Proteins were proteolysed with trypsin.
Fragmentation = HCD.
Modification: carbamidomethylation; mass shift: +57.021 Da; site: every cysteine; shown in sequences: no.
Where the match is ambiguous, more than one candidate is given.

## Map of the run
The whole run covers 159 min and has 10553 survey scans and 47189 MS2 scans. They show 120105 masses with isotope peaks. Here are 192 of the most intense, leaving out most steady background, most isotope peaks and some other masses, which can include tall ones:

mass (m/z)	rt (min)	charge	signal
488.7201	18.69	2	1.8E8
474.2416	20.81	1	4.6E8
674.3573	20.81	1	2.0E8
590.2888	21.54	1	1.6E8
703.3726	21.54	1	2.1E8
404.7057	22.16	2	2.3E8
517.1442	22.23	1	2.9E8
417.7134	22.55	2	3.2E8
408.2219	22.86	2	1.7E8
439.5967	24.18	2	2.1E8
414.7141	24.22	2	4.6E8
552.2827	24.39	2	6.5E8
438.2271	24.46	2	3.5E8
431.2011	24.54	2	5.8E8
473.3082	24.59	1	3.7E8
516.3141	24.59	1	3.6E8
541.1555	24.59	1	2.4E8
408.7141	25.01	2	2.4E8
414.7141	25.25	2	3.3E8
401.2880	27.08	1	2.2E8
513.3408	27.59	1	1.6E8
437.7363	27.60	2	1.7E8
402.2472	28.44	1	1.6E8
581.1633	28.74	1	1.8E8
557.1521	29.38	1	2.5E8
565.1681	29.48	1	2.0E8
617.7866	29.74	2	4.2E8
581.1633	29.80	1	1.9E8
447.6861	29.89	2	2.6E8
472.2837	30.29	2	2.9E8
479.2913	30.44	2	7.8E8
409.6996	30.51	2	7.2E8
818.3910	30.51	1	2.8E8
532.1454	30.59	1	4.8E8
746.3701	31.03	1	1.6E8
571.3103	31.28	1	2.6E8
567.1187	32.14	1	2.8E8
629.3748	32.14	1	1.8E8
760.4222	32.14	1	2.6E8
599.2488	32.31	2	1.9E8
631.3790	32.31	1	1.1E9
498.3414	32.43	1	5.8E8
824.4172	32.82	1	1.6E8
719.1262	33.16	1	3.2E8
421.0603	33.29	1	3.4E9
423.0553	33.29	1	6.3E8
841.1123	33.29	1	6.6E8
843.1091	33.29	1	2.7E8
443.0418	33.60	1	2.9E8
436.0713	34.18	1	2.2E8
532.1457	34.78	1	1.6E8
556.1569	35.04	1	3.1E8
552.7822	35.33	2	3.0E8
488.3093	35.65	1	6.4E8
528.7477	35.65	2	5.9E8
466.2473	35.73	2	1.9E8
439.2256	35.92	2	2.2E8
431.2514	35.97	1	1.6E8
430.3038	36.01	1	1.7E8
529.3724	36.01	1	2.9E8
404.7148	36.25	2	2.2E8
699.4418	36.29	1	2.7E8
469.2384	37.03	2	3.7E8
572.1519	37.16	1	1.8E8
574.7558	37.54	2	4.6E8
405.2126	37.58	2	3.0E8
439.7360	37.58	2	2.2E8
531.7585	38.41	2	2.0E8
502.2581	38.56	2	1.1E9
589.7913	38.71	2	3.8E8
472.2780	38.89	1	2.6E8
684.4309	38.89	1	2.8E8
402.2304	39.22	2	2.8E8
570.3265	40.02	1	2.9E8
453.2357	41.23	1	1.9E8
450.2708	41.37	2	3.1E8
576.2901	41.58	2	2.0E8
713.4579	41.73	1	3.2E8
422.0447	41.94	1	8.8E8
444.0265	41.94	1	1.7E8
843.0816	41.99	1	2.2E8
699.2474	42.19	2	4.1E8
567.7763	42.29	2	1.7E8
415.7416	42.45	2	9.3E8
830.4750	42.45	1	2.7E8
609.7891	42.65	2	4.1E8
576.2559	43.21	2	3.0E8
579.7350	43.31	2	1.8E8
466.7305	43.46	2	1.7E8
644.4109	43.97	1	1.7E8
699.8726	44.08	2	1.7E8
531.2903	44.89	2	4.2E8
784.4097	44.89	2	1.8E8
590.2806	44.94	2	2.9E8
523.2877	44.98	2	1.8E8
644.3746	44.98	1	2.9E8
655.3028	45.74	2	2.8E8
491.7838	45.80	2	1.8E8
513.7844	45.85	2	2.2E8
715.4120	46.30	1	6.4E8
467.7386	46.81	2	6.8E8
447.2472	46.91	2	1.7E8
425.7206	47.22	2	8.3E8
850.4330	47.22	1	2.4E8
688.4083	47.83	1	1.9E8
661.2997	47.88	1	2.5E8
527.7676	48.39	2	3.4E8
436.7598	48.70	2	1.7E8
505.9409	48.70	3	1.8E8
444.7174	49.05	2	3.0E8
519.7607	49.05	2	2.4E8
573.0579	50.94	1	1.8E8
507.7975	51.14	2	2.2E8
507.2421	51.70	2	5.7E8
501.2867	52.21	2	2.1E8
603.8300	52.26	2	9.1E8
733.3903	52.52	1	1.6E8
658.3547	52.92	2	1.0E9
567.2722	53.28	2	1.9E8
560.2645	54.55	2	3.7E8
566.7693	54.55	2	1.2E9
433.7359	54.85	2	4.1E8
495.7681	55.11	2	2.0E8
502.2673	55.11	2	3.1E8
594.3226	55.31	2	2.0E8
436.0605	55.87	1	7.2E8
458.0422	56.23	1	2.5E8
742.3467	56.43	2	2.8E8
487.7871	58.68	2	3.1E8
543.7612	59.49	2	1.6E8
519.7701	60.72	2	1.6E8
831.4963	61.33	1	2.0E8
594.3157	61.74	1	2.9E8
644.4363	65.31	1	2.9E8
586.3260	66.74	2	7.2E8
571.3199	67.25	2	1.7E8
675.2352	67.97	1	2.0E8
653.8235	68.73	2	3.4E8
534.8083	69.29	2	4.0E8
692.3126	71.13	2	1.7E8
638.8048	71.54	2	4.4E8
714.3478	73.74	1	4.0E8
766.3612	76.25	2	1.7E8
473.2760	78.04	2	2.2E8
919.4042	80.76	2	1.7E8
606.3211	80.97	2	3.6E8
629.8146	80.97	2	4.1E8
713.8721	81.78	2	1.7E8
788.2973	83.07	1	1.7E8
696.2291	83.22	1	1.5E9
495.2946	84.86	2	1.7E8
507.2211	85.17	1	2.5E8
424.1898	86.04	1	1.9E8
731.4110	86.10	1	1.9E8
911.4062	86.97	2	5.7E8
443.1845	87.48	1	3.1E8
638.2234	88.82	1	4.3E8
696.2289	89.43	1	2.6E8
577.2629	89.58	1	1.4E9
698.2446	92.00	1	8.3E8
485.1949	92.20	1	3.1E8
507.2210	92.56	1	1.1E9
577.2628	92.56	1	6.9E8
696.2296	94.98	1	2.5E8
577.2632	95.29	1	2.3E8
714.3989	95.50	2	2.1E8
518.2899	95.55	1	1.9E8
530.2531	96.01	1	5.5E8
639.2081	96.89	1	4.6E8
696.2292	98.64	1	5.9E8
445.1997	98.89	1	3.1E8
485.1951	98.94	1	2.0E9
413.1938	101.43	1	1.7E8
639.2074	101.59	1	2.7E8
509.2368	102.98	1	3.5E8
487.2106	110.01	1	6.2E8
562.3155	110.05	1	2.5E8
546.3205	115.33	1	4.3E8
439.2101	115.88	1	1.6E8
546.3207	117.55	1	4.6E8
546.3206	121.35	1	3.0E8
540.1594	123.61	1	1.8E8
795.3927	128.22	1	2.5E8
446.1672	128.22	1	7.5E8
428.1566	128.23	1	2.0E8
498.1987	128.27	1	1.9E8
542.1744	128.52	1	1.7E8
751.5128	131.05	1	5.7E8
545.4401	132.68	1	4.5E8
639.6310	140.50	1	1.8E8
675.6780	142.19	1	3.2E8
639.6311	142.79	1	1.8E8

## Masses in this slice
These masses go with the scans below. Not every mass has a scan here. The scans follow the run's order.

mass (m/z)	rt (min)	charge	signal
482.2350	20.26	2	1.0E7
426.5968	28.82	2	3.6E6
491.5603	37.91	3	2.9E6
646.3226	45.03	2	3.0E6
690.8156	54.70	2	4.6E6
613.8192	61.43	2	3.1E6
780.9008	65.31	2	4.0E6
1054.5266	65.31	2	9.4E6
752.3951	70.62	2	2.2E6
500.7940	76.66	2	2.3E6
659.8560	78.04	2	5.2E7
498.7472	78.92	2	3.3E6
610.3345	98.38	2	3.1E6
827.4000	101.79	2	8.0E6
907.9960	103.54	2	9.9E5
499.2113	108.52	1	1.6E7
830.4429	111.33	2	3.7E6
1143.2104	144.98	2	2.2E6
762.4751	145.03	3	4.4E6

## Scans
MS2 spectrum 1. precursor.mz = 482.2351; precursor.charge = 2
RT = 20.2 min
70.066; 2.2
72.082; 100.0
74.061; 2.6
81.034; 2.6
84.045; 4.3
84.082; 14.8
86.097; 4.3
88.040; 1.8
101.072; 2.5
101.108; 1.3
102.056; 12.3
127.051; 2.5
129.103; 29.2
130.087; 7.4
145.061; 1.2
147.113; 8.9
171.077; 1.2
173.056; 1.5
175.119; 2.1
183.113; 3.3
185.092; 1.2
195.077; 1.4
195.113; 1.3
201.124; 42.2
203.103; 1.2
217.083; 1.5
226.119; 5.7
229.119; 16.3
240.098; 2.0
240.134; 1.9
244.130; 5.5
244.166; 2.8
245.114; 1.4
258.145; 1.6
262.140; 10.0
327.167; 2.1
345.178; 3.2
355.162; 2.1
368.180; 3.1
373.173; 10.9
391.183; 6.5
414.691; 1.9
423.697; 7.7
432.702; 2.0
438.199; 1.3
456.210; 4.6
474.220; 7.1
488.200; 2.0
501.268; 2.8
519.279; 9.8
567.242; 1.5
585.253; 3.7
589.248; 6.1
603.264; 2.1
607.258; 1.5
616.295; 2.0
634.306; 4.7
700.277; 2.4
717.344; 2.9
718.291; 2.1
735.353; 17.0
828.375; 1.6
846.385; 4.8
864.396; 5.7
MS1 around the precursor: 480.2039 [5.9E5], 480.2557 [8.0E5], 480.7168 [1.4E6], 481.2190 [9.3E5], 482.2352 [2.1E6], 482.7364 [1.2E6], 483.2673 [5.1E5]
Proposed peptide: VETDKEDK, 99%
Ion assignments: y1 (147.113), y2 (262.140), y3 (391.183), y4 (519.279), y5 (634.306), y6 (735.353), y6 2+ (368.180), y7 (864.396), y7 2+ (432.702), b2 (229.119), y1-H2O (129.103), y1-NH3 (130.087), y2-H2O (244.130), y2-NH3 (245.114), y3-H2O (373.173), y4-H2O (501.268), y5-H2O (616.295), y6-H2O (717.344), y7-H2O (846.385), y7-H2O 2+ (423.697), a2 (201.124), int TD (217.083), int KE-H2O (240.134), int KE (258.145), int TDK-H2O (327.167), int TDK (345.178), int ETDK (474.220), int DKED (488.200), imm. V (72.082), imm. T (74.061), imm. E-H2O (84.045), imm. K-NH3 (84.082), imm. D (88.040), imm. K (101.108), imm. E (102.056)

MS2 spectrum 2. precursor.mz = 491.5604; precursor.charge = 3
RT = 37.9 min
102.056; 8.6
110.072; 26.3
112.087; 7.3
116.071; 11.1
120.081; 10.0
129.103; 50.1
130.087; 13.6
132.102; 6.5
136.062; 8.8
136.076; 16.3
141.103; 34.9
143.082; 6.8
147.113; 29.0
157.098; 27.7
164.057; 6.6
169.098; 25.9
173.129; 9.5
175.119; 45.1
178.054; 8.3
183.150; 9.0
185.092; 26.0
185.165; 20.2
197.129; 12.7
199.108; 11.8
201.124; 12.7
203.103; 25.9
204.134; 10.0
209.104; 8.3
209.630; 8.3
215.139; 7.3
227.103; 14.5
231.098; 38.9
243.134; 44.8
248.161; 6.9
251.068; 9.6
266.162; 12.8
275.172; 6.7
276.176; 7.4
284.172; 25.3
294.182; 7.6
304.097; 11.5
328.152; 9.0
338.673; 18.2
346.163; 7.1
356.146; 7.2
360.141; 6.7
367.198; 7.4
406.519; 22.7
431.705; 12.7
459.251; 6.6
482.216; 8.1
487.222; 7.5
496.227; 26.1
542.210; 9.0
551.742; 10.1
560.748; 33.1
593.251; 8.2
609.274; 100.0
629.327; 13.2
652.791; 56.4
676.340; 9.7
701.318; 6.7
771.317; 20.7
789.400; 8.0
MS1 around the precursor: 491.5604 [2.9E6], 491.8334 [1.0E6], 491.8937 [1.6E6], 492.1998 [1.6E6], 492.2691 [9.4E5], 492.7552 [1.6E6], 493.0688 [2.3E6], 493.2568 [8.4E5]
Proposed peptide: APSPEEADEESRR, 99%
Ion assignments: y1 (175.119), y3 2+ (209.630), y5 (676.340), y5 2+ (338.673), y7 2+ (431.705), y8 2+ (496.227), y9 2+ (560.748), y10 2+ (609.274), y10 3+ (406.519), y11 2+ (652.791), y12 2+ (701.318), b2 (169.098), y8-H2O 2+ (487.222), y9-H2O 2+ (551.742), a2 (141.103), int PEE (356.146), int PEEAD (542.210), imm. E (102.056), imm. R-NH3 (112.087)

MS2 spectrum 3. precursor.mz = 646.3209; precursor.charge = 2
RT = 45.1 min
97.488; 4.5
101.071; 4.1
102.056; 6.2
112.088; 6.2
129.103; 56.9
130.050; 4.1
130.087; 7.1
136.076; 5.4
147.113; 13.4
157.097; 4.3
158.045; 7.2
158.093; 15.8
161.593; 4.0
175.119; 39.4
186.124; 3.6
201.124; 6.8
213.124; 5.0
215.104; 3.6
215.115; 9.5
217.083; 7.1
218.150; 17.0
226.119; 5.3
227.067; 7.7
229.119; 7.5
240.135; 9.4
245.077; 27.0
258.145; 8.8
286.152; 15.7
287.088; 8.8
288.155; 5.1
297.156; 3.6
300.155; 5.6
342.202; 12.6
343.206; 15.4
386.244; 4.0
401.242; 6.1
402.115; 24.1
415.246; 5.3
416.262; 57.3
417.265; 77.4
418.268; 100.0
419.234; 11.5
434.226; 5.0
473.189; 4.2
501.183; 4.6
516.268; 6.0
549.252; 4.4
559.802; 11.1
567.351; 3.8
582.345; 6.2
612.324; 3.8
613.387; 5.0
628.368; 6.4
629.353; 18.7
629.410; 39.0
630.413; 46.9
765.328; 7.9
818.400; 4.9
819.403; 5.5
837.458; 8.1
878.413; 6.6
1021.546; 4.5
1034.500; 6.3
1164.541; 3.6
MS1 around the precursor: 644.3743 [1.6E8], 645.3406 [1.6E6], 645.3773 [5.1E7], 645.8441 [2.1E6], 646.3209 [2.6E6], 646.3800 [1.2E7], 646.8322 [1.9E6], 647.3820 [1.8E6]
Proposed peptide: KEGVISEDTDAK, 90%
Ion assignments: y1 (147.113), y2 (218.150), y4 (434.226), y5 (549.252), y7 (765.328), y8 (878.413), y10 (1034.500), b2 (258.145), y1-H2O (129.103), y1-NH3 (130.087), y2-NH3 (201.124), b2-H2O (240.135), b3-H2O (297.156), imm. E (102.056)

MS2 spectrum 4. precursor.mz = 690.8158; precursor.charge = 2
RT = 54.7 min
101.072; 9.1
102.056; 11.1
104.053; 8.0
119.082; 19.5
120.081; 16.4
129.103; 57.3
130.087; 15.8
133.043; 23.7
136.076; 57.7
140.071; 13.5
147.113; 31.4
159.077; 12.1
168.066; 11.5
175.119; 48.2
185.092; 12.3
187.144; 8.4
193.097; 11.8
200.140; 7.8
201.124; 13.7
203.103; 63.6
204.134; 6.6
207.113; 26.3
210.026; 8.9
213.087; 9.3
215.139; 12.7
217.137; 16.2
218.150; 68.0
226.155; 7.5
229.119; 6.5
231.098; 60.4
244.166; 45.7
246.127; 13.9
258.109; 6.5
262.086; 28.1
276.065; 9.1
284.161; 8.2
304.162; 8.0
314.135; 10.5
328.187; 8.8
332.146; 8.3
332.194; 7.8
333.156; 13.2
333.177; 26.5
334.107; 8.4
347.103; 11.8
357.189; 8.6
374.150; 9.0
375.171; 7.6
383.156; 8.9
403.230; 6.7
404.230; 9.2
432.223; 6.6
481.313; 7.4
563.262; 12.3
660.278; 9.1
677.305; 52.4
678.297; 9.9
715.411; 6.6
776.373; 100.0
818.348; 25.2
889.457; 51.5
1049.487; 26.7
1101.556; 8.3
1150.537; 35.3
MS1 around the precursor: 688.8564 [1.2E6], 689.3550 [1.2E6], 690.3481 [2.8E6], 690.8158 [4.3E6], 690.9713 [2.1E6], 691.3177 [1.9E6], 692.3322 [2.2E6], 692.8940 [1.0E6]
Proposed peptide: TETCLVNCVER, 99%
Ion assignments: y1 (175.119), y2 (304.162), y3 (403.230), y4 (563.262), y5 (677.305), y6 (776.373), y7 (889.457), y8 (1049.487), y9 (1150.537), b2 (231.098), b3 (332.146), y5-NH3 (660.278), b2-H2O (213.087), b3-H2O (314.135), a2 (203.103), int VNC (374.150), int TCL (375.171), imm. E (102.056), imm. C(cam) (133.043)

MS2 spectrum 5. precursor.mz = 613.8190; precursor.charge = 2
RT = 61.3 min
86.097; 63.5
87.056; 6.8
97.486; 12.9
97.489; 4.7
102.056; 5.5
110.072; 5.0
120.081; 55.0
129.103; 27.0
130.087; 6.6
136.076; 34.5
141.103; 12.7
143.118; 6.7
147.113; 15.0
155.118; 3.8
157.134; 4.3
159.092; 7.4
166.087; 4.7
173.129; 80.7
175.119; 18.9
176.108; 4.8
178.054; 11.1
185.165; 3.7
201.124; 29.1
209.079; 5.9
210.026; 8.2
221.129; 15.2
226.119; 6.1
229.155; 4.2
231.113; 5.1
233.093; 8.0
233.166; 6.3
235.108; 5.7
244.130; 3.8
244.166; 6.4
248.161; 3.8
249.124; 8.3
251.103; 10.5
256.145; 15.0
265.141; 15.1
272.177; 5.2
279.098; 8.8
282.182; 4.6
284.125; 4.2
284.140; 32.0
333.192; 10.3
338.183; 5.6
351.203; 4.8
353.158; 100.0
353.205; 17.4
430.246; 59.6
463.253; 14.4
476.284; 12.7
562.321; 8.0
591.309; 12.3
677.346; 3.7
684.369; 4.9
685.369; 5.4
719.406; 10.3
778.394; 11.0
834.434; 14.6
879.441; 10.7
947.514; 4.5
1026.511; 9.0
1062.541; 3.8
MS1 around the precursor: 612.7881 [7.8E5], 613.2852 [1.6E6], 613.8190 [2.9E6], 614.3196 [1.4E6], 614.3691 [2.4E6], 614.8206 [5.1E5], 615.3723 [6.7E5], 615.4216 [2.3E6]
Proposed peptide: SIFTTDVSQTK, 99%
Ion assignments: y1 (147.113), y2 (248.161), y4 (463.253), y5 (562.321), y6 (677.346), y7 (778.394), y8 (879.441), y9 (1026.511), b2 (201.124), y1-H2O (129.103), y1-NH3 (130.087), a2 (173.129), imm. L/I (86.097), imm. F (120.081)

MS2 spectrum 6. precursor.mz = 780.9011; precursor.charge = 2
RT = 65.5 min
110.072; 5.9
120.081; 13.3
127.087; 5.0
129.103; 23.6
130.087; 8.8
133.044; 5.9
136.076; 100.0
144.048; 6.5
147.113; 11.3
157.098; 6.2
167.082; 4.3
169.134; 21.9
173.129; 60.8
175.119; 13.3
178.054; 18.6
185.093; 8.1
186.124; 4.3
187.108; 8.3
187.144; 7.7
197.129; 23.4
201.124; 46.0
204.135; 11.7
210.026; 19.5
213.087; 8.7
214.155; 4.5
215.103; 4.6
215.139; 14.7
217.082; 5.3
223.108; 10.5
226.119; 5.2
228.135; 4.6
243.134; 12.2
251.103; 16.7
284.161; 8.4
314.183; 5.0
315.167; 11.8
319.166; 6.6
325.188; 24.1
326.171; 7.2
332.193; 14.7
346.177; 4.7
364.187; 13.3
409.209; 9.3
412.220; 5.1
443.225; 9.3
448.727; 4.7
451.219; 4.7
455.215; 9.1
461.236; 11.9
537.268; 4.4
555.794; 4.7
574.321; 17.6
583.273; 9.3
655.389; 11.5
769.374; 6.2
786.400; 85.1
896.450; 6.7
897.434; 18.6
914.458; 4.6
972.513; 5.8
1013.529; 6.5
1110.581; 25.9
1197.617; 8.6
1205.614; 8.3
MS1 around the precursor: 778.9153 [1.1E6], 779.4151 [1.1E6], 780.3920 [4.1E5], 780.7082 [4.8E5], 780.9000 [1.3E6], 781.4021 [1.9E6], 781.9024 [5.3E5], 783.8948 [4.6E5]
Proposed peptide: SLYSPVQPDIEQGK, 99%
Ion assignments: y1 (147.113), y2 (204.135), y3 (332.193), y4 (461.236), y5 (574.321), y7 (786.400), y8 (914.458), y9 (1013.529), y10 (1110.581), y10 2+ (555.794), y11 (1197.617), b2 (201.124), b3 (364.187), b4 (451.219), y1-H2O (129.103), y1-NH3 (130.087), y2-H2O (186.124), y2-NH3 (187.108), y3-H2O (314.183), y3-NH3 (315.167), y4-H2O (443.225), y7-NH3 (769.374), y8-H2O (896.450), y8-NH3 (897.434), y8-H2O 2+ (448.727), b3-H2O (346.177), a2 (173.129), int SP-CO (157.098), int SP-H2O (167.082), int PV-CO (169.134), int SP (185.093), int PV (197.129), int PD (213.087), int IE-CO (215.139), int YS-CO (223.108), int QP (226.119), int VQ (228.135), int IE (243.134), int YS (251.103), int SPV (284.161), int PVQ (325.188), int PDI (326.171), int SPVQ (412.220), int PDIE (455.215), int PVQPD (537.268), int PDIEQ (583.273), imm. Y (136.076)

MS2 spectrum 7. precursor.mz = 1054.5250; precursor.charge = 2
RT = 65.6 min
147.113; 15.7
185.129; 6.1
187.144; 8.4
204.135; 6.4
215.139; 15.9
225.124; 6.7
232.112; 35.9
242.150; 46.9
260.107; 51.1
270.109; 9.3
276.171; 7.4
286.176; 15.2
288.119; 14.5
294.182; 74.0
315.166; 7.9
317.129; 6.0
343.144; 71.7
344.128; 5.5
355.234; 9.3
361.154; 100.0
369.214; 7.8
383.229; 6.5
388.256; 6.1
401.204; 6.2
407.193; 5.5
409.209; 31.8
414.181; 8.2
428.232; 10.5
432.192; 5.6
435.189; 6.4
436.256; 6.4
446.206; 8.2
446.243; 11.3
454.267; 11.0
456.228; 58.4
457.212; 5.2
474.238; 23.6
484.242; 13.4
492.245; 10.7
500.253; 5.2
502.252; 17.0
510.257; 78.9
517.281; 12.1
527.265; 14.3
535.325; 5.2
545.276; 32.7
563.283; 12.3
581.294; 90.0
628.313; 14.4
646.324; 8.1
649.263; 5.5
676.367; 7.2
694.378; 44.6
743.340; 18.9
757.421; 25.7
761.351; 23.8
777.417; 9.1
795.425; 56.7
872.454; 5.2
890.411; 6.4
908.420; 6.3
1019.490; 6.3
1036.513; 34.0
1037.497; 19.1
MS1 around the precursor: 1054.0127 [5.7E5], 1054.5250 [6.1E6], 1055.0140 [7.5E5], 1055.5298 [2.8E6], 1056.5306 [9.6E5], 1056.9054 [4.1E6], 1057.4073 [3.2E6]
Proposed peptide: LQIACDENYKDPTNLQGK at M+1, 55%
Ion assignments: y1 (147.113), y2 (204.135), y7 (757.421), y8 (872.454), b2 (242.150), b3 (355.234), y3-NH3 (315.166), b2-NH3 (225.124)

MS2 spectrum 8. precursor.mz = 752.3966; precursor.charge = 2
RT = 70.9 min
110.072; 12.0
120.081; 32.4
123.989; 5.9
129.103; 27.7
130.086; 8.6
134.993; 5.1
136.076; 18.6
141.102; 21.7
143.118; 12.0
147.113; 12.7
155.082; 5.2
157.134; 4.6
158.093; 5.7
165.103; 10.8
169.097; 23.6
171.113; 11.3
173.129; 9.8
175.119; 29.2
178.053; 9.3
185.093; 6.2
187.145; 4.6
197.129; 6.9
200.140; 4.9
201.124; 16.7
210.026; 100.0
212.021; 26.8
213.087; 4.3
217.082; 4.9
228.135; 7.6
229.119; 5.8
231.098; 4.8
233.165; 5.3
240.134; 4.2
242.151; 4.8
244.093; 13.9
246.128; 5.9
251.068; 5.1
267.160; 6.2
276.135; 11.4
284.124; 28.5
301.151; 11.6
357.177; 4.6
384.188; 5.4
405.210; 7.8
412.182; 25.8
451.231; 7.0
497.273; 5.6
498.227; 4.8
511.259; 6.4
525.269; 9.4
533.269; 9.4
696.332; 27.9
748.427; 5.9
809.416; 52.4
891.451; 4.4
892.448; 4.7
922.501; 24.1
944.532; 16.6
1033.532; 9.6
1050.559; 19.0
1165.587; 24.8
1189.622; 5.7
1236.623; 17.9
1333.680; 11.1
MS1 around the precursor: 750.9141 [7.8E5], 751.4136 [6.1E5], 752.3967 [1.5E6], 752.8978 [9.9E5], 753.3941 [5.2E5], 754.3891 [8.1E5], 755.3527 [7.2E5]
Proposed peptide: VAPADQILYQTER, 99%
Ion assignments: y1 (175.119), y3 (405.210), y4 (533.269), y5 (696.332), y6 (809.416), y7 (922.501), y8 (1050.559), y9 (1165.587), y10 (1236.623), y11 (1333.680), b2 (171.113), y1-NH3 (158.093), y8-NH3 (1033.532), a2 (143.118), int APA (240.134), int PAD (284.124), int DQI (357.177), int PADQ (412.182), int PADQI (525.269), imm. Y (136.076)

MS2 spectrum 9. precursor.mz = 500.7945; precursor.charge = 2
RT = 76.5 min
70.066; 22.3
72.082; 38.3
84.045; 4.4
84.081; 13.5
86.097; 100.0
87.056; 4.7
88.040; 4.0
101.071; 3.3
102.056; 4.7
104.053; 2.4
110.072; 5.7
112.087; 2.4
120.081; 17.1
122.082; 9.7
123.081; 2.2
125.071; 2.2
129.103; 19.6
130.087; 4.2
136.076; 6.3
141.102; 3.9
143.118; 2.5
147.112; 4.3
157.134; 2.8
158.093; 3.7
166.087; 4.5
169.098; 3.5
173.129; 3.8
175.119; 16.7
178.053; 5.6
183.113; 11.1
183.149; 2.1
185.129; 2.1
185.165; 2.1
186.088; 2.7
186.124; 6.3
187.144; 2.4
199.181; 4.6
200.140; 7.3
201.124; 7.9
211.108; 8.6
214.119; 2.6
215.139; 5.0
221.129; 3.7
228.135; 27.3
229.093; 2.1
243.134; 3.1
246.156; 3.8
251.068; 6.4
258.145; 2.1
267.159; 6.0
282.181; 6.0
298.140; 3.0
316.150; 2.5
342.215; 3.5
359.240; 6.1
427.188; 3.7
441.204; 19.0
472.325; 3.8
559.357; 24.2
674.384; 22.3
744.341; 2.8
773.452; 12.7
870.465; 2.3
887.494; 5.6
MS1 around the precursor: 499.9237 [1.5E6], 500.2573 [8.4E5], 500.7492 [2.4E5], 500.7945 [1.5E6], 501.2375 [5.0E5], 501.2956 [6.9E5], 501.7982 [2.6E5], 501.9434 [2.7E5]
Proposed peptide: LNVDSIIAR, 99%
Ion assignments: y1 (175.119), y2 (246.156), y3 (359.240), y4 (472.325), y5 (559.357), y6 (674.384), y7 (773.452), y8 (887.494), b2 (228.135), y1-NH3 (158.093), y3-NH3 (342.215), y8-NH3 (870.465), b2-NH3 (211.108), a2 (200.140), int IA-CO (157.134), int SI-CO (173.129), int SI-H2O (183.113), int IA (185.129), int NV-CO (186.124), int SI (201.124), int NV (214.119), int DSI-H2O (298.140), int DSI (316.150), imm. V (72.082), imm. L/I (86.097), imm. N (87.056), imm. D (88.040), imm. R-NH3 (112.087)

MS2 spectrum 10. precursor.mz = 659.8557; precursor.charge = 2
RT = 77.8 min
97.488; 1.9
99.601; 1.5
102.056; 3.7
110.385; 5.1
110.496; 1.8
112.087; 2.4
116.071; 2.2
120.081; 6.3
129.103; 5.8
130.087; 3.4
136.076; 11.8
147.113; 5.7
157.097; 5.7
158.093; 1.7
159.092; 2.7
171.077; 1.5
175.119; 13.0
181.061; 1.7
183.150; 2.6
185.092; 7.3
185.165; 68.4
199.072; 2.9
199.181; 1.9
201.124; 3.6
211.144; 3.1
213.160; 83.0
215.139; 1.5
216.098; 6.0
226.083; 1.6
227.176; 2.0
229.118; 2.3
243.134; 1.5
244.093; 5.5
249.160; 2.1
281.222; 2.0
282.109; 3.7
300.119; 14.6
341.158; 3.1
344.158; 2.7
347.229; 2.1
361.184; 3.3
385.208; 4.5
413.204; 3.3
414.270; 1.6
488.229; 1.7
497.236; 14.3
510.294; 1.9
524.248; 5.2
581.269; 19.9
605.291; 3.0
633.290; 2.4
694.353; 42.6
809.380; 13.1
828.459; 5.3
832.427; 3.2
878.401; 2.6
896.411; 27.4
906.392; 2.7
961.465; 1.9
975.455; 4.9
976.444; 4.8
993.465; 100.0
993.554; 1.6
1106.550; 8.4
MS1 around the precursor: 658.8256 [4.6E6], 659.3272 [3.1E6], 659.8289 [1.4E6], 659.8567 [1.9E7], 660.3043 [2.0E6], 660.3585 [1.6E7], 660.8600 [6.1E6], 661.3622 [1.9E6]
Proposed peptide: none found

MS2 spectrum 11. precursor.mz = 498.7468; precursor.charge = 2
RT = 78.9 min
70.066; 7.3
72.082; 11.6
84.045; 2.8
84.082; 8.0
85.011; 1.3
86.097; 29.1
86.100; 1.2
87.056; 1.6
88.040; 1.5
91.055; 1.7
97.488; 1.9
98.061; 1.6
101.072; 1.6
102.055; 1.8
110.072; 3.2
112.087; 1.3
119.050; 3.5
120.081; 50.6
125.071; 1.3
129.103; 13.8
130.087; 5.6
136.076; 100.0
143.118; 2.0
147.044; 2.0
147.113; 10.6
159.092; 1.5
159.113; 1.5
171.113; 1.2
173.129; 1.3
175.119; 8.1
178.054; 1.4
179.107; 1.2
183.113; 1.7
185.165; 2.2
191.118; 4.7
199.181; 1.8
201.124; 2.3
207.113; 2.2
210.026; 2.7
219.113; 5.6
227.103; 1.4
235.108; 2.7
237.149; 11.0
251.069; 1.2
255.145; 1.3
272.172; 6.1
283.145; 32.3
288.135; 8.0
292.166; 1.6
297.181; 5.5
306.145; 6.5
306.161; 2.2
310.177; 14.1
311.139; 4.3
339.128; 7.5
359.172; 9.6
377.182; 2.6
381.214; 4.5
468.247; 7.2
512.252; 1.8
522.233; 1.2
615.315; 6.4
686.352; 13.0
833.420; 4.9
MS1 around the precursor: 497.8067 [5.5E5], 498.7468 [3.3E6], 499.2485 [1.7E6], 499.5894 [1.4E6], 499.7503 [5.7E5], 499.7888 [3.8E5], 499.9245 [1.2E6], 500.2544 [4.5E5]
Proposed peptide: YFAFSAYK, 99%
Ion assignments: y1 (147.113), y2 (310.177), y3 (381.214), y4 (468.247), y5 (615.315), y6 (686.352), y7 (833.420), b2 (311.139), y1-H2O (129.103), y1-NH3 (130.087), y2-H2O (292.166), a2 (283.145), int FA-CO (191.118), int FS-CO (207.113), int FA (219.113), int FS (235.108), int AFS-H2O (288.135), int AFS (306.145), int AFSA (377.182), imm. K-NH3 (84.082), imm. F (120.081), imm. Y (136.076)

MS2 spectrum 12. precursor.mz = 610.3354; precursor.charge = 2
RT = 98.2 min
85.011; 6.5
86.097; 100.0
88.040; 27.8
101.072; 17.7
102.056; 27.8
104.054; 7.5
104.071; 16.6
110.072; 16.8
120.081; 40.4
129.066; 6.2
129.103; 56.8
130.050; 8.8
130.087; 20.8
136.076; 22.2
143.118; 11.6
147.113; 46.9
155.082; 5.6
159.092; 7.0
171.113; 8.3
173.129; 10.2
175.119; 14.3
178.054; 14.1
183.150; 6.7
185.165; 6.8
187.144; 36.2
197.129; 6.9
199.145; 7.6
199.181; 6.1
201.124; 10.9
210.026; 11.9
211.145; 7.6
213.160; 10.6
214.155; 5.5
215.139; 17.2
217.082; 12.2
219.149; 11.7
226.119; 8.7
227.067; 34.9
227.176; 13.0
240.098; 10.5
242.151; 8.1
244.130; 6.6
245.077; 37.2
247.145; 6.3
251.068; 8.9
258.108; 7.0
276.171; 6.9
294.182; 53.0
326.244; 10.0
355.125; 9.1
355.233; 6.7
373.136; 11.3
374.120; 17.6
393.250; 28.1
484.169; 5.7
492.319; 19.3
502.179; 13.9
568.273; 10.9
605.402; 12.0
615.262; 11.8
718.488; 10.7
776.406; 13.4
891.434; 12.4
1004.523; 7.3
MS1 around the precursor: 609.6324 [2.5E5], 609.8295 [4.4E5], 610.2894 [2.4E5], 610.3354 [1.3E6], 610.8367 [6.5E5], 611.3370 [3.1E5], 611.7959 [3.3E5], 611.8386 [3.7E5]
Proposed peptide: TLIDSWLQSR at M+1, 55%
Ion assignments: y1 (175.119), y6 (776.406), y7 (891.434), y8 (1004.523), b2 (215.139), b2-H2O (197.129), a2 (187.144), imm. L/I (86.097), imm. D (88.040), imm. Q (101.072), imm. W (159.092)

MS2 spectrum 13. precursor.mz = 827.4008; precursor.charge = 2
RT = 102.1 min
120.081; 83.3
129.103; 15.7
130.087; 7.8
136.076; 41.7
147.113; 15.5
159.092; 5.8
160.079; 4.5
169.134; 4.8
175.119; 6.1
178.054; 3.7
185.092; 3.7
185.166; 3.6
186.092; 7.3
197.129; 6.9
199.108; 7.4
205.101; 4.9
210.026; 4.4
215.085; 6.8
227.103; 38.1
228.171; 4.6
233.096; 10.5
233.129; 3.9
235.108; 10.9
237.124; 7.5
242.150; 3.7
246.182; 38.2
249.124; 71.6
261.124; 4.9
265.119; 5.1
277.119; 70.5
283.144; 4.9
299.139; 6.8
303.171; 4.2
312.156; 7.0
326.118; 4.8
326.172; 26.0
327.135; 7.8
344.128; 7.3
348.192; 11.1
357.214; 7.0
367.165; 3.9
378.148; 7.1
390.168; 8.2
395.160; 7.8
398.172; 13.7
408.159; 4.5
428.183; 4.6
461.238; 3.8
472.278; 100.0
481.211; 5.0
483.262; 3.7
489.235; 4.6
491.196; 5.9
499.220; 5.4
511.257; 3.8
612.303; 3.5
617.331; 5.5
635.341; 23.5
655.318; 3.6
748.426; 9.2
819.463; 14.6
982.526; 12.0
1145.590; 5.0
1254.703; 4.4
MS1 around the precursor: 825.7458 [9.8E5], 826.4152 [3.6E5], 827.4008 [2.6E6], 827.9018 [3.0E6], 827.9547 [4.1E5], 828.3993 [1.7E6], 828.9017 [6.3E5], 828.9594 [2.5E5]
Proposed peptide: FEMTYYALYPEVK, 99%
Ion assignments: y1 (147.113), y2 (246.182), y4 (472.278), y5 (635.341), y6 (748.426), y7 (819.463), y8 (982.526), y9 (1145.590), b2 (277.119), b3 (408.159), y1-H2O (129.103), y1-NH3 (130.087), y2-H2O (228.171), y3-H2O (357.214), y5-H2O (617.331), b4-H2O (491.196), a2 (249.124), int PE-CO (199.108), int MT-CO (205.101), int MT-H2O (215.085), int PE (227.103), int MT (233.096), int YP-CO (233.129), int YA (235.108), int TY-CO (237.124), int YP (261.124), int TY (265.119), int YY-CO (299.139), int PEV (326.172), int YY (327.135), int YAL (348.192), int YPE (390.168), int YYA (398.172), int TYY (428.183), int YPEV (489.235), int TYYA (499.220), int YYAL (511.257), imm. F (120.081), imm. Y (136.076)

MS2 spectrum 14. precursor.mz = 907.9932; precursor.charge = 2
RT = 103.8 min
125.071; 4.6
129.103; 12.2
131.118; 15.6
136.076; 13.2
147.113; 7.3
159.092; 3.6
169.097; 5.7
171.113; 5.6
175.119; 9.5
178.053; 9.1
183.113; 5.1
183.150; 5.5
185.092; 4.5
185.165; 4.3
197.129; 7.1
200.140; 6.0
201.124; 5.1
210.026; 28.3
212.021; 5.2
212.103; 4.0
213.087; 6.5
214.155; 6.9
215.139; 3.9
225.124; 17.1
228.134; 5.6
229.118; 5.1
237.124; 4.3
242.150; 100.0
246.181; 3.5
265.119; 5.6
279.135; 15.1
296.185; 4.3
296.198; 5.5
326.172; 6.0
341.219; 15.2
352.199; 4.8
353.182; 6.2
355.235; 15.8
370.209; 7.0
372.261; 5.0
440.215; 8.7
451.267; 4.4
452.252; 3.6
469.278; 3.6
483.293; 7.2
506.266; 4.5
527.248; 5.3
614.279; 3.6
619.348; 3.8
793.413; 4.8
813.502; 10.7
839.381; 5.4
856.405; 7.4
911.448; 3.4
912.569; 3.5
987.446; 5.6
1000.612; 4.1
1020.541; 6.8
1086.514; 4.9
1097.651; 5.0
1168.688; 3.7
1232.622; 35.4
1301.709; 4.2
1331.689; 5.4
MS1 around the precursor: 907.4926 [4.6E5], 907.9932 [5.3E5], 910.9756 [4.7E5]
Proposed peptide: LQIQVPDLNSSLEMVK at M+1, 99%
Ion assignments: y1 (147.113), y2 (246.181), y4 (506.266), y5 (619.348), y7 (793.413), y9 (1020.541), y11 (1232.622), y12 (1331.689), b2 (242.150), b3 (355.235), b4 (483.293), y1-H2O (129.103), b2-NH3 (225.124), a2 (214.155), int PDL (326.172), int IQV (341.219), int QIQ (370.209), int QVPD (440.215), int QIQV (469.278), int PDLNS (527.248), int PDLNSS (614.279)

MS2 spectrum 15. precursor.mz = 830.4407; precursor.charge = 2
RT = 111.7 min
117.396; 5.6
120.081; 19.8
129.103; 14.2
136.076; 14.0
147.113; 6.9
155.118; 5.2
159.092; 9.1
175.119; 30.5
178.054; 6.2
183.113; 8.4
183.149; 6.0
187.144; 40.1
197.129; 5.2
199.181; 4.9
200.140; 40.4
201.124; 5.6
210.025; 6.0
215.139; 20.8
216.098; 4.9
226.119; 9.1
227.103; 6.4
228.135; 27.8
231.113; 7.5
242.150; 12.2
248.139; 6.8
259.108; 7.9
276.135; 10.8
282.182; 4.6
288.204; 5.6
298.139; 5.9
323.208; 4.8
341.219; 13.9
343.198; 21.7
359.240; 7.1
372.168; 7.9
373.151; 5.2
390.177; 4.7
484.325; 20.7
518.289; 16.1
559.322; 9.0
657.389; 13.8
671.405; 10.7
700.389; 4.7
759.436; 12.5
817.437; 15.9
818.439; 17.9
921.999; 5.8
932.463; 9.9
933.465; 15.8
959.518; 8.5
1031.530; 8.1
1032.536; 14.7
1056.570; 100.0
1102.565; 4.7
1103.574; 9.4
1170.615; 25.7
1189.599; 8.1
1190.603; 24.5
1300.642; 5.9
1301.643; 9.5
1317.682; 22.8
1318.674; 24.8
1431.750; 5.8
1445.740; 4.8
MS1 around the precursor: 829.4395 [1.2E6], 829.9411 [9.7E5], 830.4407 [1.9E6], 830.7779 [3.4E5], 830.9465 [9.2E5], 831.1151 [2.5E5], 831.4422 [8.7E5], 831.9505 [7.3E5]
Proposed peptide: TLQFNPEATVAEALR, 99%
Ion assignments: y1 (175.119), y2 (288.204), y3 (359.240), y5 (559.322), y7 (759.436), y9 (959.518), y10 (1056.570), y11 (1170.615), y12 (1317.682), y13 (1445.740), b2 (215.139), b3 (343.198), b12 (1301.643), b2-H2O (197.129), a2 (187.144), int TV-H2O (183.113), int TV (201.124), int PE (227.103), int LQ (242.150), int QF-CO (248.139), int QF (276.135), int PEA (298.139), int QFN (390.177), imm. F (120.081), y12 iso1 (1318.674)

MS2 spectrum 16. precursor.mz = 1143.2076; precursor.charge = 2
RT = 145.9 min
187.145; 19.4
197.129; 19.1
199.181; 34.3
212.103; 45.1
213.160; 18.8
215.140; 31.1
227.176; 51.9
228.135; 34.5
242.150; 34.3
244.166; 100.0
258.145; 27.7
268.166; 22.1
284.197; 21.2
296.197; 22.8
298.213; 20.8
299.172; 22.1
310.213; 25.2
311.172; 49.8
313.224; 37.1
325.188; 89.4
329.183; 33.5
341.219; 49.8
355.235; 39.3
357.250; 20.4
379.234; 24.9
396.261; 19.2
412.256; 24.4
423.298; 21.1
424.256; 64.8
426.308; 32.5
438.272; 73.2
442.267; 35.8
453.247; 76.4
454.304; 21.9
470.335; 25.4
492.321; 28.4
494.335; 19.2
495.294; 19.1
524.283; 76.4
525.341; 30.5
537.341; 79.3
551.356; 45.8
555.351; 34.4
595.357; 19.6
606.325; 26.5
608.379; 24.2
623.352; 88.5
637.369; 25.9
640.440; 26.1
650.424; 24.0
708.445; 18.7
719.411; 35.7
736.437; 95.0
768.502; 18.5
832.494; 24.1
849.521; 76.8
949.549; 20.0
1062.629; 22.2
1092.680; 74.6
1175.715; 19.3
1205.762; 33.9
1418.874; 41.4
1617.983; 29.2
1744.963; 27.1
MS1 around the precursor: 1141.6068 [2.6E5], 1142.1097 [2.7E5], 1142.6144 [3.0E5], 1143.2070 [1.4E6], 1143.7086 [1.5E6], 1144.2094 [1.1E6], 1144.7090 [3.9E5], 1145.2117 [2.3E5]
Proposed peptide: LLAGVTIAQGGVLPNIQAVLLPK, 99%
Ion assignments: y2 (244.166), y3 (357.250), y4 (470.335), y6 (640.440), y7 (768.502), y10 (1092.680), y11 (1205.762), y14 (1418.874), y16 (1617.983), b2 (227.176), b3 (298.213), b4 (355.235), b5 (454.304), b6 (555.351), b6-H2O (537.341), b7-H2O (650.424), b9-H2O (849.521), b12-H2O (1062.629), b13-H2O (1175.715), a2 (199.181), a5 (426.308), int AGV (228.135), int LAG (242.150), int GVT (258.145), int AVL (284.197), int QAV (299.172), int VLP (310.213), int LPN (325.188), int AGVT (329.183), int LAGV (341.219), int IQAV (412.256), int VLLP (423.298), int VLPN (424.256), int LPNI (438.272), int PNIQ (453.247), int PNIQA (524.283), int PNIQAV (623.352)

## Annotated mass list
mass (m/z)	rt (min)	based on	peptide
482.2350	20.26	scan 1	VETDKEDK
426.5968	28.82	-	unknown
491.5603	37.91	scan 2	APSPEEADEESRR
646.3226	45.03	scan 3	KEGVISEDTDAK
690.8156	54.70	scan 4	TETCLVNCVER
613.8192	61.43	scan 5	SIFTTDVSQTK
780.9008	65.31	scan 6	SLYSPVQPDIEQGK
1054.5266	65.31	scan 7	LQIACDENYKDPTNLQGK at M+1 (uncertain)
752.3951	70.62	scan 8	VAPADQILYQTER
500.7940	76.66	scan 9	LNVDSIIAR
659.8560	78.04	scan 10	unknown
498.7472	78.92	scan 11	YFAFSAYK
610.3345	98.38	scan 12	TLIDSWLQSR at M+1 (uncertain)
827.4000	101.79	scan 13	FEMTYYALYPEVK
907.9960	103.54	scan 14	LQIQVPDLNSSLEMVK at M+1
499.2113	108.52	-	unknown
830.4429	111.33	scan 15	TLQFNPEATVAEALR
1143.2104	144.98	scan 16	LLAGVTIAQGGVLPNIQAVLLPK
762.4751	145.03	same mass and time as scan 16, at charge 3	LLAGVTIAQGGVLPNIQAVLLPK